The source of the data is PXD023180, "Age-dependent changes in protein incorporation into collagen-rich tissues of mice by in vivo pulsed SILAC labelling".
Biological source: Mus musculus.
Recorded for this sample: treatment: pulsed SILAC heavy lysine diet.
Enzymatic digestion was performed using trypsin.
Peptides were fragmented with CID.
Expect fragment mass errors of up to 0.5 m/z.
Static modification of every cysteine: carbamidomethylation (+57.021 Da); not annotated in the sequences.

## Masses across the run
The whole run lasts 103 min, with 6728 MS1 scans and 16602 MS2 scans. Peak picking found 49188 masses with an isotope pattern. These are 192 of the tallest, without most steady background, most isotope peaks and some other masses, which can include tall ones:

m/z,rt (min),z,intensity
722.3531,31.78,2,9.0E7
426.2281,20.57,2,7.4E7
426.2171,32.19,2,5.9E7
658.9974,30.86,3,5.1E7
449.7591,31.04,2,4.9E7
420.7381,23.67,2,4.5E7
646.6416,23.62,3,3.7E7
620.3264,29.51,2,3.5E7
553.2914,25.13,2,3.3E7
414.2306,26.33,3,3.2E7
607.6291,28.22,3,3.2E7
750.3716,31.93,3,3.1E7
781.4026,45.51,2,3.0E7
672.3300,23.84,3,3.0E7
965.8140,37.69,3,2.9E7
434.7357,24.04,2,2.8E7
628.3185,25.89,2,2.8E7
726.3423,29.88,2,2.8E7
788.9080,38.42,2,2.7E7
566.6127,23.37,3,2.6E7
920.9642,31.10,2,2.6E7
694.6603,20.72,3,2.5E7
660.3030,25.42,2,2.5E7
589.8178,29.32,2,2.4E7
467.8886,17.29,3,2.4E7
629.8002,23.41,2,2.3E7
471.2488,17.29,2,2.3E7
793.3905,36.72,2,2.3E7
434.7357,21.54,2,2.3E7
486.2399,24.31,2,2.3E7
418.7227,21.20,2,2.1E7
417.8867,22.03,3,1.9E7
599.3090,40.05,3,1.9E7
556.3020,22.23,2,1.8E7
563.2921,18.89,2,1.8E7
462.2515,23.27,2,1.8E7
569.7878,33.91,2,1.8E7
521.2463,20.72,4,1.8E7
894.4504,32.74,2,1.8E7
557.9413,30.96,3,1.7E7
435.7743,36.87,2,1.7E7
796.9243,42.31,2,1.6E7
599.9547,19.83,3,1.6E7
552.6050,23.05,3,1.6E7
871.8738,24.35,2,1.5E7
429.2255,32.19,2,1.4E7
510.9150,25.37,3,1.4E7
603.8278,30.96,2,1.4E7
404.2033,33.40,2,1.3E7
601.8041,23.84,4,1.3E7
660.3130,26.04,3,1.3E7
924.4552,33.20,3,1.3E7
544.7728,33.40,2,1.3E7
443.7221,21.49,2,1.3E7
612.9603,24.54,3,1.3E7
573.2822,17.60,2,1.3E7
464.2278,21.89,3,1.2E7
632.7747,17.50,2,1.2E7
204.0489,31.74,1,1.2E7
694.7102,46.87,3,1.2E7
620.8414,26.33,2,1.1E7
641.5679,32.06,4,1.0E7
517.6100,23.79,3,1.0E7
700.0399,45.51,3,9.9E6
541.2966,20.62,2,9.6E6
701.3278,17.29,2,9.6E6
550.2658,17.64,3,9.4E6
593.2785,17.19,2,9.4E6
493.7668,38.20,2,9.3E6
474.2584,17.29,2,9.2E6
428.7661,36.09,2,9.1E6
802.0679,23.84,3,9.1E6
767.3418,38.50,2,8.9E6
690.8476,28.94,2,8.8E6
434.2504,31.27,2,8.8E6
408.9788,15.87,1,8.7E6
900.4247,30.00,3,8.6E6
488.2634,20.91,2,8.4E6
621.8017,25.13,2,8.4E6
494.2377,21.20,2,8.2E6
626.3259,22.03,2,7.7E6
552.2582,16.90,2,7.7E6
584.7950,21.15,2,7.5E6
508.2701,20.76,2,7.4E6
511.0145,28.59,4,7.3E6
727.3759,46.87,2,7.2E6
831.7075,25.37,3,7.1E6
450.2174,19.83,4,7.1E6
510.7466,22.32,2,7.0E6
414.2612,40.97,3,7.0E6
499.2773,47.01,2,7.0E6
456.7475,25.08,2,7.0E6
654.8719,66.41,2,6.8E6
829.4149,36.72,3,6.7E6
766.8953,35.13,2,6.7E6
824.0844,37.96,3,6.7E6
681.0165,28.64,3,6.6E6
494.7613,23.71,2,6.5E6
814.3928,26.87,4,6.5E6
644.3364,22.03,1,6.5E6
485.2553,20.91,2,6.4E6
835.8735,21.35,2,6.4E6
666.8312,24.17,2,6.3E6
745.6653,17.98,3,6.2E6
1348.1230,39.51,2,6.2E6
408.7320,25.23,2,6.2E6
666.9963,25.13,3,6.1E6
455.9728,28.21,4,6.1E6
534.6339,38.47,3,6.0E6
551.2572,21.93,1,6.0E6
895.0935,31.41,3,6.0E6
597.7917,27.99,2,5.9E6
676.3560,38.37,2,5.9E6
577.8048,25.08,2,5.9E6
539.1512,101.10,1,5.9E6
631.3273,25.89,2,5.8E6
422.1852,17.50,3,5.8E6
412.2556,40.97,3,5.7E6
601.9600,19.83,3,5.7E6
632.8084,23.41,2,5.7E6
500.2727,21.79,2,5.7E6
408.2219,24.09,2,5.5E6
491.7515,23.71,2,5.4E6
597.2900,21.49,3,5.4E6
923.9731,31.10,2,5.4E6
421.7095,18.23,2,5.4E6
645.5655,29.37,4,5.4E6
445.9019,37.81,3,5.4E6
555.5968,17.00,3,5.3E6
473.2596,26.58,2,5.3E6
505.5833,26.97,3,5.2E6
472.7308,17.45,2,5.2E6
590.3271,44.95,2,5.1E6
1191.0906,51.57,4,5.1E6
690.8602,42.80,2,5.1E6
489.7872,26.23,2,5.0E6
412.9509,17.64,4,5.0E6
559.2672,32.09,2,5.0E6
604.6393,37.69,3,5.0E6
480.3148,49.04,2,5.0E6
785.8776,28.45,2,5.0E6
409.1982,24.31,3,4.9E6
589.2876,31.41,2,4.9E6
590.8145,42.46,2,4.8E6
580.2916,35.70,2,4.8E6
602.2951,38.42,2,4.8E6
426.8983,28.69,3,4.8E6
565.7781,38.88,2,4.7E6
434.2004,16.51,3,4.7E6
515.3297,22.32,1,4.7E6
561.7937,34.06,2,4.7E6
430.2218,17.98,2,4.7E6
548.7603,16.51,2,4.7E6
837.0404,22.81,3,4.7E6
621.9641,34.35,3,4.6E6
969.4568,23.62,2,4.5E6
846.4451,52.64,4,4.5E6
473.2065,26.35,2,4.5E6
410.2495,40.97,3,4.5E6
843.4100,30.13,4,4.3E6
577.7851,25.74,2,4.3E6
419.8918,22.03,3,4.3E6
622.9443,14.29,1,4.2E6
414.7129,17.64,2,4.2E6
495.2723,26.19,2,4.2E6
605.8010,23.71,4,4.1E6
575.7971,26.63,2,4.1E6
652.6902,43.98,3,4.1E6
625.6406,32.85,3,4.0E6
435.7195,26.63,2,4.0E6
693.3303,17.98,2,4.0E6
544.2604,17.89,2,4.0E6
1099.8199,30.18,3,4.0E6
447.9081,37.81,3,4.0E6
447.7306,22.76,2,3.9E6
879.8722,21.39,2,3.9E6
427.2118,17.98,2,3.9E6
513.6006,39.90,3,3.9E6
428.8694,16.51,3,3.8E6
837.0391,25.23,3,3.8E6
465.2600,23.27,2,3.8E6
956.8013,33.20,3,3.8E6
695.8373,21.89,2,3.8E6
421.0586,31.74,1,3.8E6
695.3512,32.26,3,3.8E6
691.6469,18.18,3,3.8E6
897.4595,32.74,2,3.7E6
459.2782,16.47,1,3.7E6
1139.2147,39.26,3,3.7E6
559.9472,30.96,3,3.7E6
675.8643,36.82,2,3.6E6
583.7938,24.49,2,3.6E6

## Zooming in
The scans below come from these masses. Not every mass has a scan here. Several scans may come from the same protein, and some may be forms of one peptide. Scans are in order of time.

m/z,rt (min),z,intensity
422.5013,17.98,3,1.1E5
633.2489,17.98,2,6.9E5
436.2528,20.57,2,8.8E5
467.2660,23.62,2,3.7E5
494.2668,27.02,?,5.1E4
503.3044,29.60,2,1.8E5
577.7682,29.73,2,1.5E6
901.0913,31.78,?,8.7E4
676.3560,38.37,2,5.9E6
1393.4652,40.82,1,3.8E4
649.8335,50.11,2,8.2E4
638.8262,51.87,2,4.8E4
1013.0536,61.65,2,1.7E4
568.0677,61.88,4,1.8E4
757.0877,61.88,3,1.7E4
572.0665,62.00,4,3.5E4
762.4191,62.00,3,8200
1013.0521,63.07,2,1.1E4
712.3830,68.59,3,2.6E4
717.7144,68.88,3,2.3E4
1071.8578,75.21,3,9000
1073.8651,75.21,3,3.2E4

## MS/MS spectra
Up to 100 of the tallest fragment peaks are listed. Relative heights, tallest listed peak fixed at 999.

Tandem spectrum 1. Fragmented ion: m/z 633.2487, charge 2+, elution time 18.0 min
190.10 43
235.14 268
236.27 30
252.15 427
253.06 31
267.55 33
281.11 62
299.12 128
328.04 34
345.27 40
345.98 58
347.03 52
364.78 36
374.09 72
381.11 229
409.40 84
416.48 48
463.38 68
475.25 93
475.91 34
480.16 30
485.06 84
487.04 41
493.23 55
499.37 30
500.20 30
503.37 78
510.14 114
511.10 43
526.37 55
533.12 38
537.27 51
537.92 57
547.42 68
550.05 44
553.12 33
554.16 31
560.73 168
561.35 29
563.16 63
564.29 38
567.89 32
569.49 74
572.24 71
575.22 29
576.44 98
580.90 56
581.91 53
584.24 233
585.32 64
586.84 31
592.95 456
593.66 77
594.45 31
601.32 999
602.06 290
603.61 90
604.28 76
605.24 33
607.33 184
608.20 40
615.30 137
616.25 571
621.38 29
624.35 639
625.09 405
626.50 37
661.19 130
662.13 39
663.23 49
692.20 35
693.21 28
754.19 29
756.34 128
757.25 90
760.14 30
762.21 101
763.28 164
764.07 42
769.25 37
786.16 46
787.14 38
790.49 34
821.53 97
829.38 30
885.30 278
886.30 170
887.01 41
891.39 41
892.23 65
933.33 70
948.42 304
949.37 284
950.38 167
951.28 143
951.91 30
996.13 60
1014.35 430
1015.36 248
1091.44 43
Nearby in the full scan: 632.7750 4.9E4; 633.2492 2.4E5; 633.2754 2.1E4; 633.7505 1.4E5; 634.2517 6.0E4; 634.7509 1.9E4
Peak assignments:
480.16	y4
756.34	y6 +EM(ox)
885.30	y7 +E
1014.35	y8 +E
576.44	y9++ +H
252.15	b2 +NH
381.11	b3 +E
510.14	b4 +E
786.16	b6 +EM(ox)
1091.44	b9 +ASM(ox)
235.14	b2-NH3
493.23	b4-NH3
769.25	b6-NH3
624.35	precursor-H2O++
625.09	precursor-NH3++
511.10	b4 isotope
886.30	y7 isotope
1015.36	y8 isotope
Putative peptide: NHEEEM(ox)ASM(ox)R (0.99)

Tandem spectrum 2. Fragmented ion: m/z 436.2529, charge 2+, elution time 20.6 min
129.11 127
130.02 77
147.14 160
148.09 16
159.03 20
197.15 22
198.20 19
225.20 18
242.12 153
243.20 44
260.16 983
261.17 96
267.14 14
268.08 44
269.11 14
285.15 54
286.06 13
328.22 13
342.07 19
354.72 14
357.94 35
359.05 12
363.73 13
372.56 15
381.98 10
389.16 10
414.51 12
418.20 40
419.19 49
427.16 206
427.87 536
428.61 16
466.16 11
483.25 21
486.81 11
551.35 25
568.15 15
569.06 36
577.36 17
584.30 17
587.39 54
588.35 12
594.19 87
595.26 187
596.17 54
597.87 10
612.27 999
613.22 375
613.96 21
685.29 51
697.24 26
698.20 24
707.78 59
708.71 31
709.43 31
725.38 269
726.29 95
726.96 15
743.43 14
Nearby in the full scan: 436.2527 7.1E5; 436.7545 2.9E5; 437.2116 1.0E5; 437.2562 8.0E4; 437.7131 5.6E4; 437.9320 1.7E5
Peak assignments:
147.14	y1 +K
260.16	y2 +I
587.39	y5 +PTE
285.15	b2 +QR
483.25	b4 +PT
612.27	b5 +E
725.38	b6 +I
129.11	y1-H2O
268.08	b2-NH3
594.19	b5-H2O
595.26	b5-NH3
242.12	y2-H2O or b4++
427.16	precursor-H2O++
588.35	y5 isotope
596.17	b5-NH3 isotope
613.22	b5 isotope
726.29	b6 isotope
Putative peptide: QRPTEIK (0.99)

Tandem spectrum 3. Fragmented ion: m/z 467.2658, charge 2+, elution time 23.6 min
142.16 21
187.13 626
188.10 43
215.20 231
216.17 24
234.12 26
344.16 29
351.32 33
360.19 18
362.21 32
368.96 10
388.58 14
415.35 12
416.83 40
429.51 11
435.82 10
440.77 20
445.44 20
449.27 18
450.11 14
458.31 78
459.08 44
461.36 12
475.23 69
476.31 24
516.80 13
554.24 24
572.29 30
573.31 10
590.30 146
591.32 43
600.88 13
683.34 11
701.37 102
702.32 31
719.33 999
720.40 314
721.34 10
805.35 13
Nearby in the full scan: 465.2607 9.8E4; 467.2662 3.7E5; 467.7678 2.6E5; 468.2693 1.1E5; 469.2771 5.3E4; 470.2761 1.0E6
Peak assignments:
234.12	y2 +SK
362.21	y3 +K
475.23	y4 +L
590.30	y5 +D
719.33	y6 +E
416.83	y7++ +I
215.20	b2 +TI
701.37	y6-H2O
554.24	b5-H2O
187.13	a2
476.31	y4 isotope
591.32	y5 isotope
720.40	y6 isotope
Putative peptide: TIEDLKSK (0.99)

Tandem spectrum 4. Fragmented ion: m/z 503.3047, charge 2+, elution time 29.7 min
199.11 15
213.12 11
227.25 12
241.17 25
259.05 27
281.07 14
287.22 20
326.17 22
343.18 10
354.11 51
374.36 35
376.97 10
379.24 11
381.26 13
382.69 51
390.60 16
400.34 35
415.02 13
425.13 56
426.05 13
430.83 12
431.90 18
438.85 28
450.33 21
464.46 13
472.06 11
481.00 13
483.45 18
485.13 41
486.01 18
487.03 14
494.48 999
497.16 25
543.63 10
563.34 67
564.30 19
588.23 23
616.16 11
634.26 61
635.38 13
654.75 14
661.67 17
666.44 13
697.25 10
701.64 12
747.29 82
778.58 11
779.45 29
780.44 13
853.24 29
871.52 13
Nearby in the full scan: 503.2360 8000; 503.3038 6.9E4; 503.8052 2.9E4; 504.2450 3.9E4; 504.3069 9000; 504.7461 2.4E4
Peak assignments:
287.22	y2 +K(+6)K(+6)
400.34	y3 +L
563.34	y4 +Y
634.26	y5 +A
747.29	y6 +L
374.36	y6++
438.85	y7++ +E
259.05	b2 +EE
853.24	b7
241.17	b2-H2O
354.11	b3-H2O
425.13	b4-H2O
588.23	b5-H2O
494.48	precursor-H2O++
426.05	b4-H2O isotope
564.30	y4 isotope
635.38	y5 isotope
Putative peptide: EELAYLK(+6)K(+6) (0.99)

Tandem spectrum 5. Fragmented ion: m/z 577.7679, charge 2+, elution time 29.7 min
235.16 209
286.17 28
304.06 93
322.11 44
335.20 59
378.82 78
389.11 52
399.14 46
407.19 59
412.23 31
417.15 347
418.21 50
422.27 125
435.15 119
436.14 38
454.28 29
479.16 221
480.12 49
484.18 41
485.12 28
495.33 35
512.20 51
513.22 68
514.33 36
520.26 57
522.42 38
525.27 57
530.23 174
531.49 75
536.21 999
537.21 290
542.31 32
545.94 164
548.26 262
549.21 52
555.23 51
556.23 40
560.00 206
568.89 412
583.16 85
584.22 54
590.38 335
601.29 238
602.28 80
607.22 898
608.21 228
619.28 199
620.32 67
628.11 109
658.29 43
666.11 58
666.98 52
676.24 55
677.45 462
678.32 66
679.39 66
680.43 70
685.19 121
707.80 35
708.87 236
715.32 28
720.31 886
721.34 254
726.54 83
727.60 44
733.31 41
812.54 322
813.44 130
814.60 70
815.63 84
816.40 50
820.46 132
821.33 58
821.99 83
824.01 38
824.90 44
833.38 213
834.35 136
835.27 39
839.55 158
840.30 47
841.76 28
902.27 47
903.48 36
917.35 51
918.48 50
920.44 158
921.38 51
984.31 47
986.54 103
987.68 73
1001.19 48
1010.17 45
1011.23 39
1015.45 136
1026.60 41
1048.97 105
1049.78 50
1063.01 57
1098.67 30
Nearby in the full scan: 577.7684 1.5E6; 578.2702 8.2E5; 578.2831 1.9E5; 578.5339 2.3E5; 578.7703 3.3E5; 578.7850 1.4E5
Peak assignments:
335.20	y2 +CR
422.27	y3 +S
479.16	y4 +G
536.21	y5 +G
607.22	y6 +A
720.31	y7 +L
833.38	y8 +I
920.44	y9 +S
235.16	b2 +M(ox)S
322.11	b3 +S
435.15	b4 +I
548.26	b5 +L
619.28	b6 +A
676.24	b7 +G
733.31	b8 +G
820.46	b9 +S
304.06	b3-H2O
530.23	b5-H2O
601.29	b6-H2O
658.29	b7-H2O
715.32	b8-H2O
407.19	a4
520.26	a5
417.15	b4-H2O or y8++
568.89	precursor-H2O++
436.14	b4 isotope
480.12	y4 isotope
537.21	y5 isotope
549.21	b5 isotope
602.28	b6-H2O isotope
608.21	y6 isotope
620.32	b6 isotope
721.34	y7 isotope
821.33	b9 isotope
834.35	y8 isotope
921.38	y9 isotope
Putative peptide: M(ox)SSILAGGSCR (0.99)

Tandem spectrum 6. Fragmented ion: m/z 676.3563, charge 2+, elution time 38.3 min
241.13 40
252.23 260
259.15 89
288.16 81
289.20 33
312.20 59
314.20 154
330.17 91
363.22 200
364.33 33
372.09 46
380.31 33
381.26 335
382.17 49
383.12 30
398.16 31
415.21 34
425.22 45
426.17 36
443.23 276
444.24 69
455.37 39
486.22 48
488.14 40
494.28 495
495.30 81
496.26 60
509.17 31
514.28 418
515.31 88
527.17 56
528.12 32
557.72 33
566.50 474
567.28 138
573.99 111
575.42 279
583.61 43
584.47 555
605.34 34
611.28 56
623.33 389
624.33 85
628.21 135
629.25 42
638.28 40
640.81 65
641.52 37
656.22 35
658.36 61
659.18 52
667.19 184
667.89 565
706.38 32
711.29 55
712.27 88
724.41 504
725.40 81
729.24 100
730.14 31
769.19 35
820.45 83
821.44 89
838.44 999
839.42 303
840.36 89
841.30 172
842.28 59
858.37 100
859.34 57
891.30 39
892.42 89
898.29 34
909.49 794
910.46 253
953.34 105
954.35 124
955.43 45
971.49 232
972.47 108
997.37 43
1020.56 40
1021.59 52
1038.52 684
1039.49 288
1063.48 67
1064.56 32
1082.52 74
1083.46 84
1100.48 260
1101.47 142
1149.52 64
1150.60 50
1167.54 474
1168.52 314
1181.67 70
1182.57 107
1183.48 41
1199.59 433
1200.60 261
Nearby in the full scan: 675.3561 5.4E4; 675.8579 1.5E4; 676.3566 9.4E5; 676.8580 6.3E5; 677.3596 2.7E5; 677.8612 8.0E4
Peak assignments:
252.23	y2 +VK(+6)
381.26	y3 +E
494.28	y4 +L
623.33	y5 +E
724.41	y6 +T
838.44	y7 +N
909.49	y8 +A
455.37	y8++
1038.52	y9 +E
1167.54	y10 +E
584.47	y10++
640.81	y11++ +L
314.20	b3 +ALE
443.23	b4 +E
514.28	b5 +A
628.21	b6 +N
729.24	b7 +T
858.37	b8 +E
971.49	b9 +L
1100.48	b10 +E
1199.59	b11 +V
605.34	y5-H2O
706.38	y6-H2O
820.45	y7-H2O
821.44	y7-NH3
892.42	y8-NH3
1020.56	y9-H2O
1021.59	y9-NH3
1149.52	y10-H2O
575.42	y10-H2O++
425.22	b4-H2O
611.28	b6-NH3
711.29	b7-H2O
712.27	b7-NH3
841.30	b8-NH3
954.35	b9-NH3
1082.52	b10-H2O
1083.46	b10-NH3
1182.57	b11-NH3
415.21	a4
486.22	a5
667.19	precursor-H2O++
382.17	y3 isotope
444.24	b4 isotope
495.30	y4 isotope
515.31	b5 isotope
624.33	y5 isotope
629.25	b6 isotope
725.40	y6 isotope
730.14	b7 isotope
839.42	y7 isotope
842.28	b8-NH3 isotope
859.34	b8 isotope
910.46	y8 isotope
955.43	b9-NH3 isotope
972.47	b9 isotope
1039.49	y9 isotope
1101.47	b10 isotope
1168.52	y10 isotope
1183.48	b11-NH3 isotope
1200.60	b11 isotope
Putative peptide: ALEEANTELEVK(+6) (0.99)

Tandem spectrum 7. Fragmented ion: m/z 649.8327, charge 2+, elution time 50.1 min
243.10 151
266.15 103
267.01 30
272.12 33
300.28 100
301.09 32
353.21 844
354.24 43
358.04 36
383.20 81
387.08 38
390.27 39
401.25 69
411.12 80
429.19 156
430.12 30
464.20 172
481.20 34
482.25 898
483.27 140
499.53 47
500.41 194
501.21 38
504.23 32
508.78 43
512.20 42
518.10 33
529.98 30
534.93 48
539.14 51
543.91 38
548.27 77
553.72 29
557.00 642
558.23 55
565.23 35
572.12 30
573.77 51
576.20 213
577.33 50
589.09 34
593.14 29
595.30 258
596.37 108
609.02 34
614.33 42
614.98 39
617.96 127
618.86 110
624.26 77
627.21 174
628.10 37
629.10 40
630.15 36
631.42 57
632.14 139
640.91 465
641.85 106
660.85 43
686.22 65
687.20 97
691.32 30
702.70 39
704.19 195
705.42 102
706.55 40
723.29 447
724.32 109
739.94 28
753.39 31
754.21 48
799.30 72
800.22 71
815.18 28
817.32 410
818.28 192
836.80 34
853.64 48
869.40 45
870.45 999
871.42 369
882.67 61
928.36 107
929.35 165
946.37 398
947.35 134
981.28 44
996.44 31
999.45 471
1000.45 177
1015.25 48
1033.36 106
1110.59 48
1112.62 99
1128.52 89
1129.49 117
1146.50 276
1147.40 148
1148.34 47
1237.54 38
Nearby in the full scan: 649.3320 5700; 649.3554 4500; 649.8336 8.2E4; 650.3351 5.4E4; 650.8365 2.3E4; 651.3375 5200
Peak assignments:
266.15	y2 +LK(+6)
353.21	y3 +S
482.25	y4 +E
595.30	y5 +I
723.29	y6 +Q
870.45	y7 +M(ox)
999.45	y8 +E
500.41	y8++
1112.62	y9 +L
557.00	y9++
429.19	b4
576.20	b5 +M(ox)
704.19	b6 +Q
817.32	b7 +I
946.37	b8 +E
1033.36	b9 +S
1146.50	b10 +L
464.20	y4-H2O
411.12	b4-H2O
686.22	b6-H2O
687.20	b6-NH3
799.30	b7-H2O
928.36	b8-H2O
929.35	b8-NH3
1128.52	b10-H2O
1129.49	b10-NH3
272.12	a3
401.25	a4
640.91	precursor-H2O++
354.24	y3 isotope
430.12	b4 isotope
483.27	y4 isotope
596.37	y5 isotope
724.32	y6 isotope
818.28	b7 isotope
871.42	y7 isotope
947.35	b8 isotope
1000.45	y8 isotope
1147.40	b10 isotope
Putative peptide: ADLEM(ox)QIESLK(+6) (0.99)

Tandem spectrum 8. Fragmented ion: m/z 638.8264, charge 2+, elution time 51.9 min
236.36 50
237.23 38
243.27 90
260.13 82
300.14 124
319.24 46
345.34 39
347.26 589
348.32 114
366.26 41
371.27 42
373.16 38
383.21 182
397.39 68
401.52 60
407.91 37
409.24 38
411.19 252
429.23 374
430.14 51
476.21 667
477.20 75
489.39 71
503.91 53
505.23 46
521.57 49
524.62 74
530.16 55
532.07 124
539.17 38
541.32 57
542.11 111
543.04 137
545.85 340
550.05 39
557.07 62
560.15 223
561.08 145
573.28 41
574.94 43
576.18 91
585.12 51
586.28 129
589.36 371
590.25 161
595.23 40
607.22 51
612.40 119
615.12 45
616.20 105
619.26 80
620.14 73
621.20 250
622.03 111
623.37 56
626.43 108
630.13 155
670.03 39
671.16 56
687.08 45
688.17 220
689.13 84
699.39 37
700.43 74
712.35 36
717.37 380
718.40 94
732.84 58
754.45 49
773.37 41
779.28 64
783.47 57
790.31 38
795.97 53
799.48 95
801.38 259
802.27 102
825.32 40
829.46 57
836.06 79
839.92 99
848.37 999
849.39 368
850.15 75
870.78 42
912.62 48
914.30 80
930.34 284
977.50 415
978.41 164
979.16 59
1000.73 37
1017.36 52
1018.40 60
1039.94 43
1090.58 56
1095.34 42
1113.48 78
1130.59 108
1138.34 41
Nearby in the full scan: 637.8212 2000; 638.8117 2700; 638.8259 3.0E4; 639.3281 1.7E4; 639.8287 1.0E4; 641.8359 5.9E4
Compared with scan 7, this peptide measures about 22.01 Da lighter. The peaks in common include scan 7's b4. Shifted by that mass, divided by the ion's charge: scan 7's y7 to 848.37, y8 to 977.50, y9 to 1090.58, y9++ to 545.85.
Peak assignments:
260.13	y2 +LK
347.26	y3 +S
476.21	y4 +E
589.36	y5 +I
717.37	y6 +Q
848.37	y7 +M
977.50	y8 +E
1090.58	y9 +L
545.85	y9++
300.14	b3 +ADL
429.23	b4 +E
560.15	b5 +M
688.17	b6 +Q
801.38	b7 +I
930.34	b8 +E
1017.36	b9 +S
1130.59	b10 +L
699.39	y6-H2O
700.43	y6-NH3
411.19	b4-H2O
542.11	b5-H2O
671.16	b6-NH3
1113.48	b10-NH3
773.37	a7
630.13	precursor-H2O++
430.14	b4 isotope
477.20	y4 isotope
590.25	y5 isotope
689.13	b6 isotope
718.40	y6 isotope
802.27	b7 isotope
849.39	y7 isotope
978.41	y8 isotope
Putative peptide: ADLEMQIESLK (0.99)

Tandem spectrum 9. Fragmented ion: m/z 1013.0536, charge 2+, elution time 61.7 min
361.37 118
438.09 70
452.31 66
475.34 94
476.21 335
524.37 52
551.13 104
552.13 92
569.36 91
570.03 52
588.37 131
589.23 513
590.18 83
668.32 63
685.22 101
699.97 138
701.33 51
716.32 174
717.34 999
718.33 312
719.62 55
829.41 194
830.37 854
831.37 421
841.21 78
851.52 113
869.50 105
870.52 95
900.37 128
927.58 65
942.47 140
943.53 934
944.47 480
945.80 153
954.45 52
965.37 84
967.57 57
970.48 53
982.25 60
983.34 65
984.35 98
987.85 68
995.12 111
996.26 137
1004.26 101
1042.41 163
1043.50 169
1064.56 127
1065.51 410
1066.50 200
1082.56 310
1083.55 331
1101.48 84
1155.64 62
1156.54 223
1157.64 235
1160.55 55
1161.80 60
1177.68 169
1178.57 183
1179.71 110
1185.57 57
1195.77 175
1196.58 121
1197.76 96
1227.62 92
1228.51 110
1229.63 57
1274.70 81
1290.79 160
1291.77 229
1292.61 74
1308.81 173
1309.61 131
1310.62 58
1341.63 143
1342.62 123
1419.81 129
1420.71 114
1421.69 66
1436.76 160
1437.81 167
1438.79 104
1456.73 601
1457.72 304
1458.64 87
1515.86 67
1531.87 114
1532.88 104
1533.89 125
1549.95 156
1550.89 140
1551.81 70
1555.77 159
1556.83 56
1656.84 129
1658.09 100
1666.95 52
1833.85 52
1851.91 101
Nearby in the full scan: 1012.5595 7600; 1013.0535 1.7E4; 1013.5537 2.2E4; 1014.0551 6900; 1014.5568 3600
Peak assignments:
475.34	y4
588.37	y5 +I
717.34	y6 +Q(deam)
830.37	y7 +L
943.53	y8 +L
1156.54	y10 +NV
1227.62	y11 +A
1341.63	y12 +N
1456.73	y13 +D
1555.77	y14 +V
1656.84	y15 +T
569.36	b6
869.50	b9 +DNA
1082.56	b11 +NV
1195.77	b12 +L
1308.81	b13 +L
1437.81	b14 +Q(deam)
452.31	b5-H2O
851.52	b9-H2O
1064.56	b11-H2O
1065.51	b11-NH3
1177.68	b12-H2O
1178.57	b12-NH3
1290.79	b13-H2O
1291.77	b13-NH3
1419.81	b14-H2O
1533.89	b15-NH3
1833.85	b18-NH3
1004.26	precursor-H2O++
718.33	y6 isotope
831.37	y7 isotope
944.47	y8 isotope
1066.50	b11-NH3 isotope
1179.71	b12-NH3 isotope
1196.58	b12 isotope
1292.61	b13-NH3 isotope
1309.61	b13 isotope
1342.62	y12 isotope
1438.79	b14 isotope
1457.72	y13 isotope
1556.83	y14 isotope
Putative peptide: ILAATVDNANVLLQ(deam)IDNAR (0.50); or ILAATVDNANVLLQIDN(deam)AR (0.45)

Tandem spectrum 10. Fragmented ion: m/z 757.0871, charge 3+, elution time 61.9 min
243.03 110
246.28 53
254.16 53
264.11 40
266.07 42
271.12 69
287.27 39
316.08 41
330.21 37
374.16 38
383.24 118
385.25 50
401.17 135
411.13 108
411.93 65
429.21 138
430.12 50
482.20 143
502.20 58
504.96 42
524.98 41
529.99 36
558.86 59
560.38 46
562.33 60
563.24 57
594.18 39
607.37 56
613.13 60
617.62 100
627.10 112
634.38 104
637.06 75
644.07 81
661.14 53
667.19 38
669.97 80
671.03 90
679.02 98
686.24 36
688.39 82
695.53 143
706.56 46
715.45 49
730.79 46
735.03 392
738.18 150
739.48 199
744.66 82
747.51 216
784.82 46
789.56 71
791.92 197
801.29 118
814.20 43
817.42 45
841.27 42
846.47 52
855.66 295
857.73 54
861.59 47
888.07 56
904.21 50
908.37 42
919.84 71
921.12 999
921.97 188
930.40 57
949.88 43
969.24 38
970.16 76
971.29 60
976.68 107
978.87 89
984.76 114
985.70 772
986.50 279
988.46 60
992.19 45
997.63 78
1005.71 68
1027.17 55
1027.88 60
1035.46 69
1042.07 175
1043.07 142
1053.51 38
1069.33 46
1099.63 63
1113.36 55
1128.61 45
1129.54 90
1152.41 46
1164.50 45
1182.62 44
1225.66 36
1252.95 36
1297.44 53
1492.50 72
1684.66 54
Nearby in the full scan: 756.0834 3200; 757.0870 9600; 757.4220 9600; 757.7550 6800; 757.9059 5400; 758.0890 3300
Compared with scan 4, the neutral mass is about 1263.64 Da heavier. The peaks in common include scan 4's y2, y5 and y6.
Peak assignments:
287.27	y2 +K(+6)K(+6)
634.38	y5 +AYL
747.51	y6 +L
1005.71	y8 +EE
1252.95	y10 +LK(+6)
627.10	y10++
735.03	y12++ +ES
791.92	y13++ +I
855.66	y14++ +Q
921.12	y15++ +M
985.70	y16++ +E
1042.07	y17++ +L
1099.63	y18++ +D
429.21	b4
560.38	b5 +M
801.29	b7 +QI
930.40	b8 +E
992.19	b17++
383.24	y3-NH3
976.68	y16-H2O++
411.13	b4-H2O
401.17	a4 or b7++
688.39	b6 or b12-H2O++
430.12	b4 isotope
Putative peptide: ADLEMQIESLK(+6)EELAYLK(+6)K(+6) (0.99)

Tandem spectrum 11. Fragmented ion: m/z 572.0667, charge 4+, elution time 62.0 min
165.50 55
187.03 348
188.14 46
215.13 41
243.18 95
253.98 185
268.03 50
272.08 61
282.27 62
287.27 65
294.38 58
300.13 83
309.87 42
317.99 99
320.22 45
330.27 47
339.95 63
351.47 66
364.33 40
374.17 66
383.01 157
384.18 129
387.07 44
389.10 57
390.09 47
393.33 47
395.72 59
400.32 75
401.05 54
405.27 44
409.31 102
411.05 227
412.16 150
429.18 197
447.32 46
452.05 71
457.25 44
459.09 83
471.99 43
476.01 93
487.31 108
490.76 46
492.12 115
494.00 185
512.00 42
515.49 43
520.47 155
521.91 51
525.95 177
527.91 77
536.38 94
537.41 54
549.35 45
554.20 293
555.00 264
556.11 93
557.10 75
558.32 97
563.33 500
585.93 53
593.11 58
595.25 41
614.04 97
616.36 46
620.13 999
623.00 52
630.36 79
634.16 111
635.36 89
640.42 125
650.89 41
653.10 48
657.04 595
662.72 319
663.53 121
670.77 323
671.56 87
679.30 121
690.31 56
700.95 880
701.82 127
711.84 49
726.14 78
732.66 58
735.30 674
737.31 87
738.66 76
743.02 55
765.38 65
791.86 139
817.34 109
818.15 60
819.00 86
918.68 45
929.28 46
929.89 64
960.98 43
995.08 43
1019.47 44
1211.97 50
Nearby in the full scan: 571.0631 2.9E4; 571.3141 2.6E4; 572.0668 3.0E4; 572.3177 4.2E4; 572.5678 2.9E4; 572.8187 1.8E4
Compared with scan 10, this peptide measures about 16.00 Da heavier. Recurring here: that scan's b4, y2, y5, y12++ and y13++. Moved by the same mass: scan 10's b7 to 817.34.
Peak assignments:
287.27	y2 +K(+6)K(+6)
400.32	y3 +L
563.33	y4 +Y
634.16	y5 +A
317.99	y5++
670.77	y11++
735.30	y12++ +E
791.86	y13++ +I
620.13	y15+++ +M(ox)Q
662.72	y16+++ +E
187.03	b2 +AD
300.13	b3 +L
429.18	b4 +E
817.34	b7 +M(ox)QI
409.31	b7++
616.36	y5-H2O
411.05	b4-H2O
558.32	b5-H2O
272.08	a3
818.15	b7 isotope
Putative peptide: ADLEM(ox)QIESLK(+6)EELAYLK(+6)K(+6) (0.99)

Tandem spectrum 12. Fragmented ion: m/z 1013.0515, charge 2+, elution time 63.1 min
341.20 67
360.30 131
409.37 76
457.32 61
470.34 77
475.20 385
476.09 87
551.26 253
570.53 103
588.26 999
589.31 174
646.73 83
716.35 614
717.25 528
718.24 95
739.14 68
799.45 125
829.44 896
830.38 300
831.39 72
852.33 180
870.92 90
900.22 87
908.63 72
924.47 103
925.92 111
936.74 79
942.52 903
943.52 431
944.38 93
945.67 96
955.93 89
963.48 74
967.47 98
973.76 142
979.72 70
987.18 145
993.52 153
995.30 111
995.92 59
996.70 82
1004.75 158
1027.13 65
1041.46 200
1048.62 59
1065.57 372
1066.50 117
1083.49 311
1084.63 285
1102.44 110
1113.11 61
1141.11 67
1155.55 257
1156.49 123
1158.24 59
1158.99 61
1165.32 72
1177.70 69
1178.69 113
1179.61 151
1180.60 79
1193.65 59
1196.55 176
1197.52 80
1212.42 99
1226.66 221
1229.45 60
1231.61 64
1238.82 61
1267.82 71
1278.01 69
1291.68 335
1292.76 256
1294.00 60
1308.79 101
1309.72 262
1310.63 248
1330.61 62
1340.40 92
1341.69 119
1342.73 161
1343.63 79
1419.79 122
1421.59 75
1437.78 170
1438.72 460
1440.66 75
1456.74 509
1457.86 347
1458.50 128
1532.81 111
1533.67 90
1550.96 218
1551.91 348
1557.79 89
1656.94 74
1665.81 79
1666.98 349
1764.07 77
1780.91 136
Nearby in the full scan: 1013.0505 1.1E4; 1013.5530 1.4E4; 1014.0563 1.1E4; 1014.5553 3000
Peak assignments:
360.30	y3 +NAR
475.20	y4 +D
588.26	y5 +I
716.35	y6 +Q
829.44	y7 +L
942.52	y8 +L
1041.46	y9 +V
1155.55	y10 +N
1226.66	y11 +A
1341.69	y12 +N(deam)
1456.74	y13 +D
1656.94	y15 +TV
900.22	y17++ +AA
470.34	b5
799.45	b8 +VDN(deam)
1083.49	b11 +ANV
1196.55	b12 +L
1309.72	b13 +L
1437.78	b14 +Q
1550.96	b15 +I
1665.81	b16 +D
457.32	y4-H2O
924.47	y8-H2O
1780.91	y17-H2O
551.26	b6-H2O
852.33	b9-H2O
967.47	b10-NH3
1065.57	b11-H2O
1178.69	b12-H2O
1179.61	b12-NH3
1291.68	b13-H2O
1419.79	b14-H2O
1532.81	b15-H2O
341.20	a4
476.09	y4 isotope
589.31	y5 isotope
830.38	y7 isotope
943.52	y8 isotope
1156.49	y10 isotope
1180.60	b12-NH3 isotope
1197.52	b12 isotope
1292.76	b13-H2O isotope
1310.63	b13 isotope
1457.86	y13 isotope
1533.67	b15-H2O isotope
Putative peptide: ILAATVDN(deam)ANVLLQIDNAR (0.98)

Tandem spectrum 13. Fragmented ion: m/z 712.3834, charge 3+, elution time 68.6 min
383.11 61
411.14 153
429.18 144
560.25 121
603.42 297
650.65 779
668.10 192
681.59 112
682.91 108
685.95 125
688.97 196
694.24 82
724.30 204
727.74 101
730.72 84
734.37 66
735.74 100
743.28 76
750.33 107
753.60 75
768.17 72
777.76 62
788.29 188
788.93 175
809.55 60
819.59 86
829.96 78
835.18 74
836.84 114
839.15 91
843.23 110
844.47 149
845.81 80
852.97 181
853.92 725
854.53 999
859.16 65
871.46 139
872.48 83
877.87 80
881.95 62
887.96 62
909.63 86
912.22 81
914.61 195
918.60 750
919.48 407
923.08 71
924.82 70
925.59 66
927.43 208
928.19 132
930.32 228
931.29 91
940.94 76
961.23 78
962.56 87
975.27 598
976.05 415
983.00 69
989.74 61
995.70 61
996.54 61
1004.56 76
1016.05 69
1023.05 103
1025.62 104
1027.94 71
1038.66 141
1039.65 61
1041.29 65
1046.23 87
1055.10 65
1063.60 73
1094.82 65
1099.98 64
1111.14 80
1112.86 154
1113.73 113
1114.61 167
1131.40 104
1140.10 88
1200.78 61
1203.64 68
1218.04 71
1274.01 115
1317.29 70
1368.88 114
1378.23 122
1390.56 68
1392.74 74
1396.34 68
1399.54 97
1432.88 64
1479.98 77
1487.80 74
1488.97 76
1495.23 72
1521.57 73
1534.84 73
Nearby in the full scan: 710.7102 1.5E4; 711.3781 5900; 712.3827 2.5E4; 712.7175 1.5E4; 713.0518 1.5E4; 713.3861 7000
Against scan 10, the neutral mass is about 134.11 Da lighter. Recurring here: that scan's b5 and b8. Moved by the same mass, divided by the ion's charge: that scan's y8 to 871.46 (y7 here), y12++ to 668.10 (y11++ here), y14++ to 788.29 (y13++ here), y16++ to 918.60 (y15++ here), y17++ to 975.27 (y16++ here).
Peak assignments:
871.46	y7
603.42	y10++ +SLK(+6)
668.10	y11++ +E
788.29	y13++ +QI
918.60	y15++ +EM
975.27	y16++ +L
650.65	y16+++
560.25	b5
930.32	b8 +QIE
909.63	y15-H2O++
411.14	b4-H2O or y3-H2O
429.18	y3 or b4
724.30	y12++ or y6-H2O
853.92	y14++ or b15++
872.48	y7 isotope
931.29	b8 isotope
Putative peptide: ADLEMQIESLK(+6)EELAYLK(+6) (0.99)

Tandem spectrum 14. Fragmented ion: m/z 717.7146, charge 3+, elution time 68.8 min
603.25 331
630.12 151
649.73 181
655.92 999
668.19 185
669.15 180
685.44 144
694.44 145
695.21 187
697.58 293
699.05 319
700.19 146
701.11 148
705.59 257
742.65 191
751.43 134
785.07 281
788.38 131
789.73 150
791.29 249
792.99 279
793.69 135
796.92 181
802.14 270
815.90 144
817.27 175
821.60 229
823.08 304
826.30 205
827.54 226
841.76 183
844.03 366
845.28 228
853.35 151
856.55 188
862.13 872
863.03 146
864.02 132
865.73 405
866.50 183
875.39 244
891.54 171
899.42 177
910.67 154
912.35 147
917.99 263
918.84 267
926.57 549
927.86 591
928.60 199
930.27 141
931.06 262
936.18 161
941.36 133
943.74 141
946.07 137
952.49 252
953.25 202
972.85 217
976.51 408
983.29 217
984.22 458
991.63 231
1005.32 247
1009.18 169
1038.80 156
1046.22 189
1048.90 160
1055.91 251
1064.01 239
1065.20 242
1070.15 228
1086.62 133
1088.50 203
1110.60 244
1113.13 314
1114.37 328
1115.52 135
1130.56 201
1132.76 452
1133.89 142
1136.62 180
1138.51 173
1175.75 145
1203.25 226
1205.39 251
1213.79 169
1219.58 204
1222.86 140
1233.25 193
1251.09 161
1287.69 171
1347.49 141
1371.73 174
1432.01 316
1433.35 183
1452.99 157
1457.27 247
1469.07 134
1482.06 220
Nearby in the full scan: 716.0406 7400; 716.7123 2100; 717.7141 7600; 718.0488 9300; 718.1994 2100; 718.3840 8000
Against scan 13, the neutral mass is about 15.99 Da heavier. Recurring here: that scan's y10++, y11++ and y13++. Moved by the same mass, divided by the ion's charge: that scan's y15++ to 926.57, y16++ to 983.29, y16+++ to 655.92.
Peak assignments:
603.25	y10++
668.19	y11++ +E
788.38	y13++ +QI
926.57	y15++ +EM(ox)
983.29	y16++ +L
655.92	y16+++
705.59	b12++
943.74	b16++
862.13	y14++ or b15++
Putative peptide: ADLEM(ox)QIESLK(+6)EELAYLK(+6) (0.95)

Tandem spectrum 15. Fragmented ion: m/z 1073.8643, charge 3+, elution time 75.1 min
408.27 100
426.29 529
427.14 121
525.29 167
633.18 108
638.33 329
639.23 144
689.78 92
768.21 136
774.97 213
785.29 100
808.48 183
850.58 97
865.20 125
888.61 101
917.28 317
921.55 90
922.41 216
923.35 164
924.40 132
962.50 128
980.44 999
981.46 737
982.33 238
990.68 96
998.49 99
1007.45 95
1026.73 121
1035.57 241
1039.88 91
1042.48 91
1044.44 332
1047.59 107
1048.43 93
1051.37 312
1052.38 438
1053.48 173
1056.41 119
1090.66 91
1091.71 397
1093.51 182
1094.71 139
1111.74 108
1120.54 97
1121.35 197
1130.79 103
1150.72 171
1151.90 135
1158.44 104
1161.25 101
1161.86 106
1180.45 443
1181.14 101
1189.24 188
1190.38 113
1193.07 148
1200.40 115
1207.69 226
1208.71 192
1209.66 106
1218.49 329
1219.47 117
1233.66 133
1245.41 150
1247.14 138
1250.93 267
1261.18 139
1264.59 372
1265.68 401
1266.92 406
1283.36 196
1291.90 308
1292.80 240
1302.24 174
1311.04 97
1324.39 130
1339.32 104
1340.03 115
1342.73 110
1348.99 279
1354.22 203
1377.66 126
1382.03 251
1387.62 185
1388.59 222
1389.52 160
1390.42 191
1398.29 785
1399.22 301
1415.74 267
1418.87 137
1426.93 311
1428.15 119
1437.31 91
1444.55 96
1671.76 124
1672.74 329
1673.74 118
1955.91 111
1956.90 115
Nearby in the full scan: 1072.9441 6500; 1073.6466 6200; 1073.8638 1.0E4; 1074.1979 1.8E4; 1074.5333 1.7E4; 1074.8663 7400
Peak assignments:
426.29	y4
525.29	y5 +V
638.33	y6 +L
808.48	y8 +GL
980.44	y10 +GD
1093.51	y11 +I
1150.72	y12 +G
1207.69	y13 +G
1264.59	y14 +G
1377.66	y15 +L
774.97	y18++ +GGG
888.61	y21++ +GGL
917.28	y22++ +G
990.68	y23++ +F
1047.59	y25++ +GG
1161.25	y28++ +GLG
1218.49	y30++ +GG
1348.99	y33++ +GGF
785.29	b8
1387.62	b16
1444.55	b17 +G
1671.76	b20 +GGL
865.20	b21++ +G
1955.91	b24 +GGL
1035.57	b26++ +GG
1120.54	b28++ +GI
408.27	y4-H2O
962.50	y10-H2O
1051.37	b12-H2O
1291.90	y31++ or b32++
427.14	y4 isotope
639.23	y6 isotope
981.46	y10 isotope
1094.71	y11 isotope
1151.90	y12 isotope
1208.71	y13 isotope
1956.90	b24 isotope
Putative peptide: FDGFGGGFGGGLGGGFGGGLGGGLGGGIGDGLLVGSEK(+6) (0.99)

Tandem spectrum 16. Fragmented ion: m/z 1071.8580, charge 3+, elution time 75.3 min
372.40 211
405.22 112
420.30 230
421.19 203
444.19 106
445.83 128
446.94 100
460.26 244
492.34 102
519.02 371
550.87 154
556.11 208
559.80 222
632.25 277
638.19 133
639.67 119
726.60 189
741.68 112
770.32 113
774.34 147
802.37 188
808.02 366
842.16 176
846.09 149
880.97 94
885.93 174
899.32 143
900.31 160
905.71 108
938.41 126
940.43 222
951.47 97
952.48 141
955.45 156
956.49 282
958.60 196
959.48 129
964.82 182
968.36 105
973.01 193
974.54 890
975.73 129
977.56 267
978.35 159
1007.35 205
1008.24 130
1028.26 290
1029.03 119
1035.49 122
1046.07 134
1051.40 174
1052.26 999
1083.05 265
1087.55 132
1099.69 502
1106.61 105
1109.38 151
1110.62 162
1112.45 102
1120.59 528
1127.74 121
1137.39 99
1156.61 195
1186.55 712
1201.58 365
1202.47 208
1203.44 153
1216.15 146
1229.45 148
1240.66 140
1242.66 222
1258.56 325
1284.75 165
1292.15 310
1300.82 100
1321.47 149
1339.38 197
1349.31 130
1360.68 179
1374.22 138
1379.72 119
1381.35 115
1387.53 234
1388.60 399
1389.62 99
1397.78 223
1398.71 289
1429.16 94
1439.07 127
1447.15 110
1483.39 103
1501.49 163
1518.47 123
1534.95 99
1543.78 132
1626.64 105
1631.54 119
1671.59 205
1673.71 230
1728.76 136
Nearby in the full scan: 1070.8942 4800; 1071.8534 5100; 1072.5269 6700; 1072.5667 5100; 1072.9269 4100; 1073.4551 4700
Relative to scan 15, the neutral mass is about 6.02 Da lighter. Shared peaks include scan 15's b16, b20 and b28++. Moved by the same mass: scan 15's y4 to 420.30, y5 to 519.02, y6 to 632.25, y8 to 802.37, y10 to 974.54.
Peak assignments:
420.30	y4
519.02	y5 +V
632.25	y6 +L
802.37	y8 +GL
974.54	y10 +GD
1087.55	y11 +I
1201.58	y13 +GG
1258.56	y14 +G
1186.55	y29++
1374.22	y34++
638.19	b7
842.16	b9 +FG
899.32	b10 +G
1387.53	b16
1501.49	b18 +GG
1671.59	b20 +GL
1728.76	b21 +G
1120.59	b28++
1397.78	b34++
938.41	b11-H2O
1051.40	b12-H2O
1388.60	b34-H2O++
956.49	y10-H2O or b11
1035.49	b26++ or y25-H2O++
1240.66	b15 or y14-H2O
975.73	y10 isotope
1202.47	y13 isotope
Putative peptide: FDGFGGGFGGGLGGGFGGGLGGGLGGGIGDGLLVGSEK (0.99)

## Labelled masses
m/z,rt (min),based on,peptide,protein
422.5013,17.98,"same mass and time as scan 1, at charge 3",NHEEEM(ox)ASM(ox)R,Krt14 (or a close relative)
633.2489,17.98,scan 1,NHEEEM(ox)ASM(ox)R,Krt14 (or a close relative)
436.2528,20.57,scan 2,QRPTEIK,Krt14 (or a close relative)
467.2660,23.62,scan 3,TIEDLKSK,Krt14 (or a close relative)
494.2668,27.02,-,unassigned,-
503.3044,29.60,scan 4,EELAYLK(+6)K(+6),Krt14 (or a close relative)
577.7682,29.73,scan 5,M(ox)SSILAGGSCR,Krt14 (or a close relative)
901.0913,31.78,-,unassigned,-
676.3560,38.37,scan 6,ALEEANTELEVK(+6),Krt14 (or a close relative)
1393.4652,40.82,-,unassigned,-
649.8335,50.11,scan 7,ADLEM(ox)QIESLK(+6),Krt14 (or a close relative)
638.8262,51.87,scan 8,ADLEMQIESLK,Krt14 (or a close relative)
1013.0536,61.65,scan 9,ILAATVDNANVLLQ(deam)IDNAR (site uncertain),Krt14 (or a close relative)
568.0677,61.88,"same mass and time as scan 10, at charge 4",ADLEMQIESLK(+6)EELAYLK(+6)K(+6),Krt14 (or a close relative)
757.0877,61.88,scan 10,ADLEMQIESLK(+6)EELAYLK(+6)K(+6),Krt14 (or a close relative)
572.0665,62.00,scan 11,ADLEM(ox)QIESLK(+6)EELAYLK(+6)K(+6),Krt14 (or a close relative)
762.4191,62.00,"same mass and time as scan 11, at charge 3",ADLEM(ox)QIESLK(+6)EELAYLK(+6)K(+6),Krt14 (or a close relative)
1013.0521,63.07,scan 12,ILAATVDN(deam)ANVLLQIDNAR,Krt14 (or a close relative)
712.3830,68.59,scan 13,ADLEMQIESLK(+6)EELAYLK(+6),Krt14 (or a close relative)
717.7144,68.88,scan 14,ADLEM(ox)QIESLK(+6)EELAYLK(+6),Krt14 (or a close relative)
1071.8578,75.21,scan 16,FDGFGGGFGGGLGGGFGGGLGGGLGGGIGDGLLVGSEK,Krt14 (or a close relative)
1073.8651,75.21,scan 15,FDGFGGGFGGGLGGGFGGGLGGGLGGGIGDGLLVGSEK(+6),Krt14 (or a close relative)

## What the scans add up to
- Scans 1, 2, 3, 4, 5, 6, 7, 8, 9, 10, 11, 12, 13, 14, 15 and 16: 11 peptides of Keratin, type I cytoskeletal 14 (Krt14, Q61781). These scans cover residues 27-37, 85-122, 141-152, 160-166, 174-200 and 239-267 of its 484 residues. 6 of the peptides could also come from a close relative.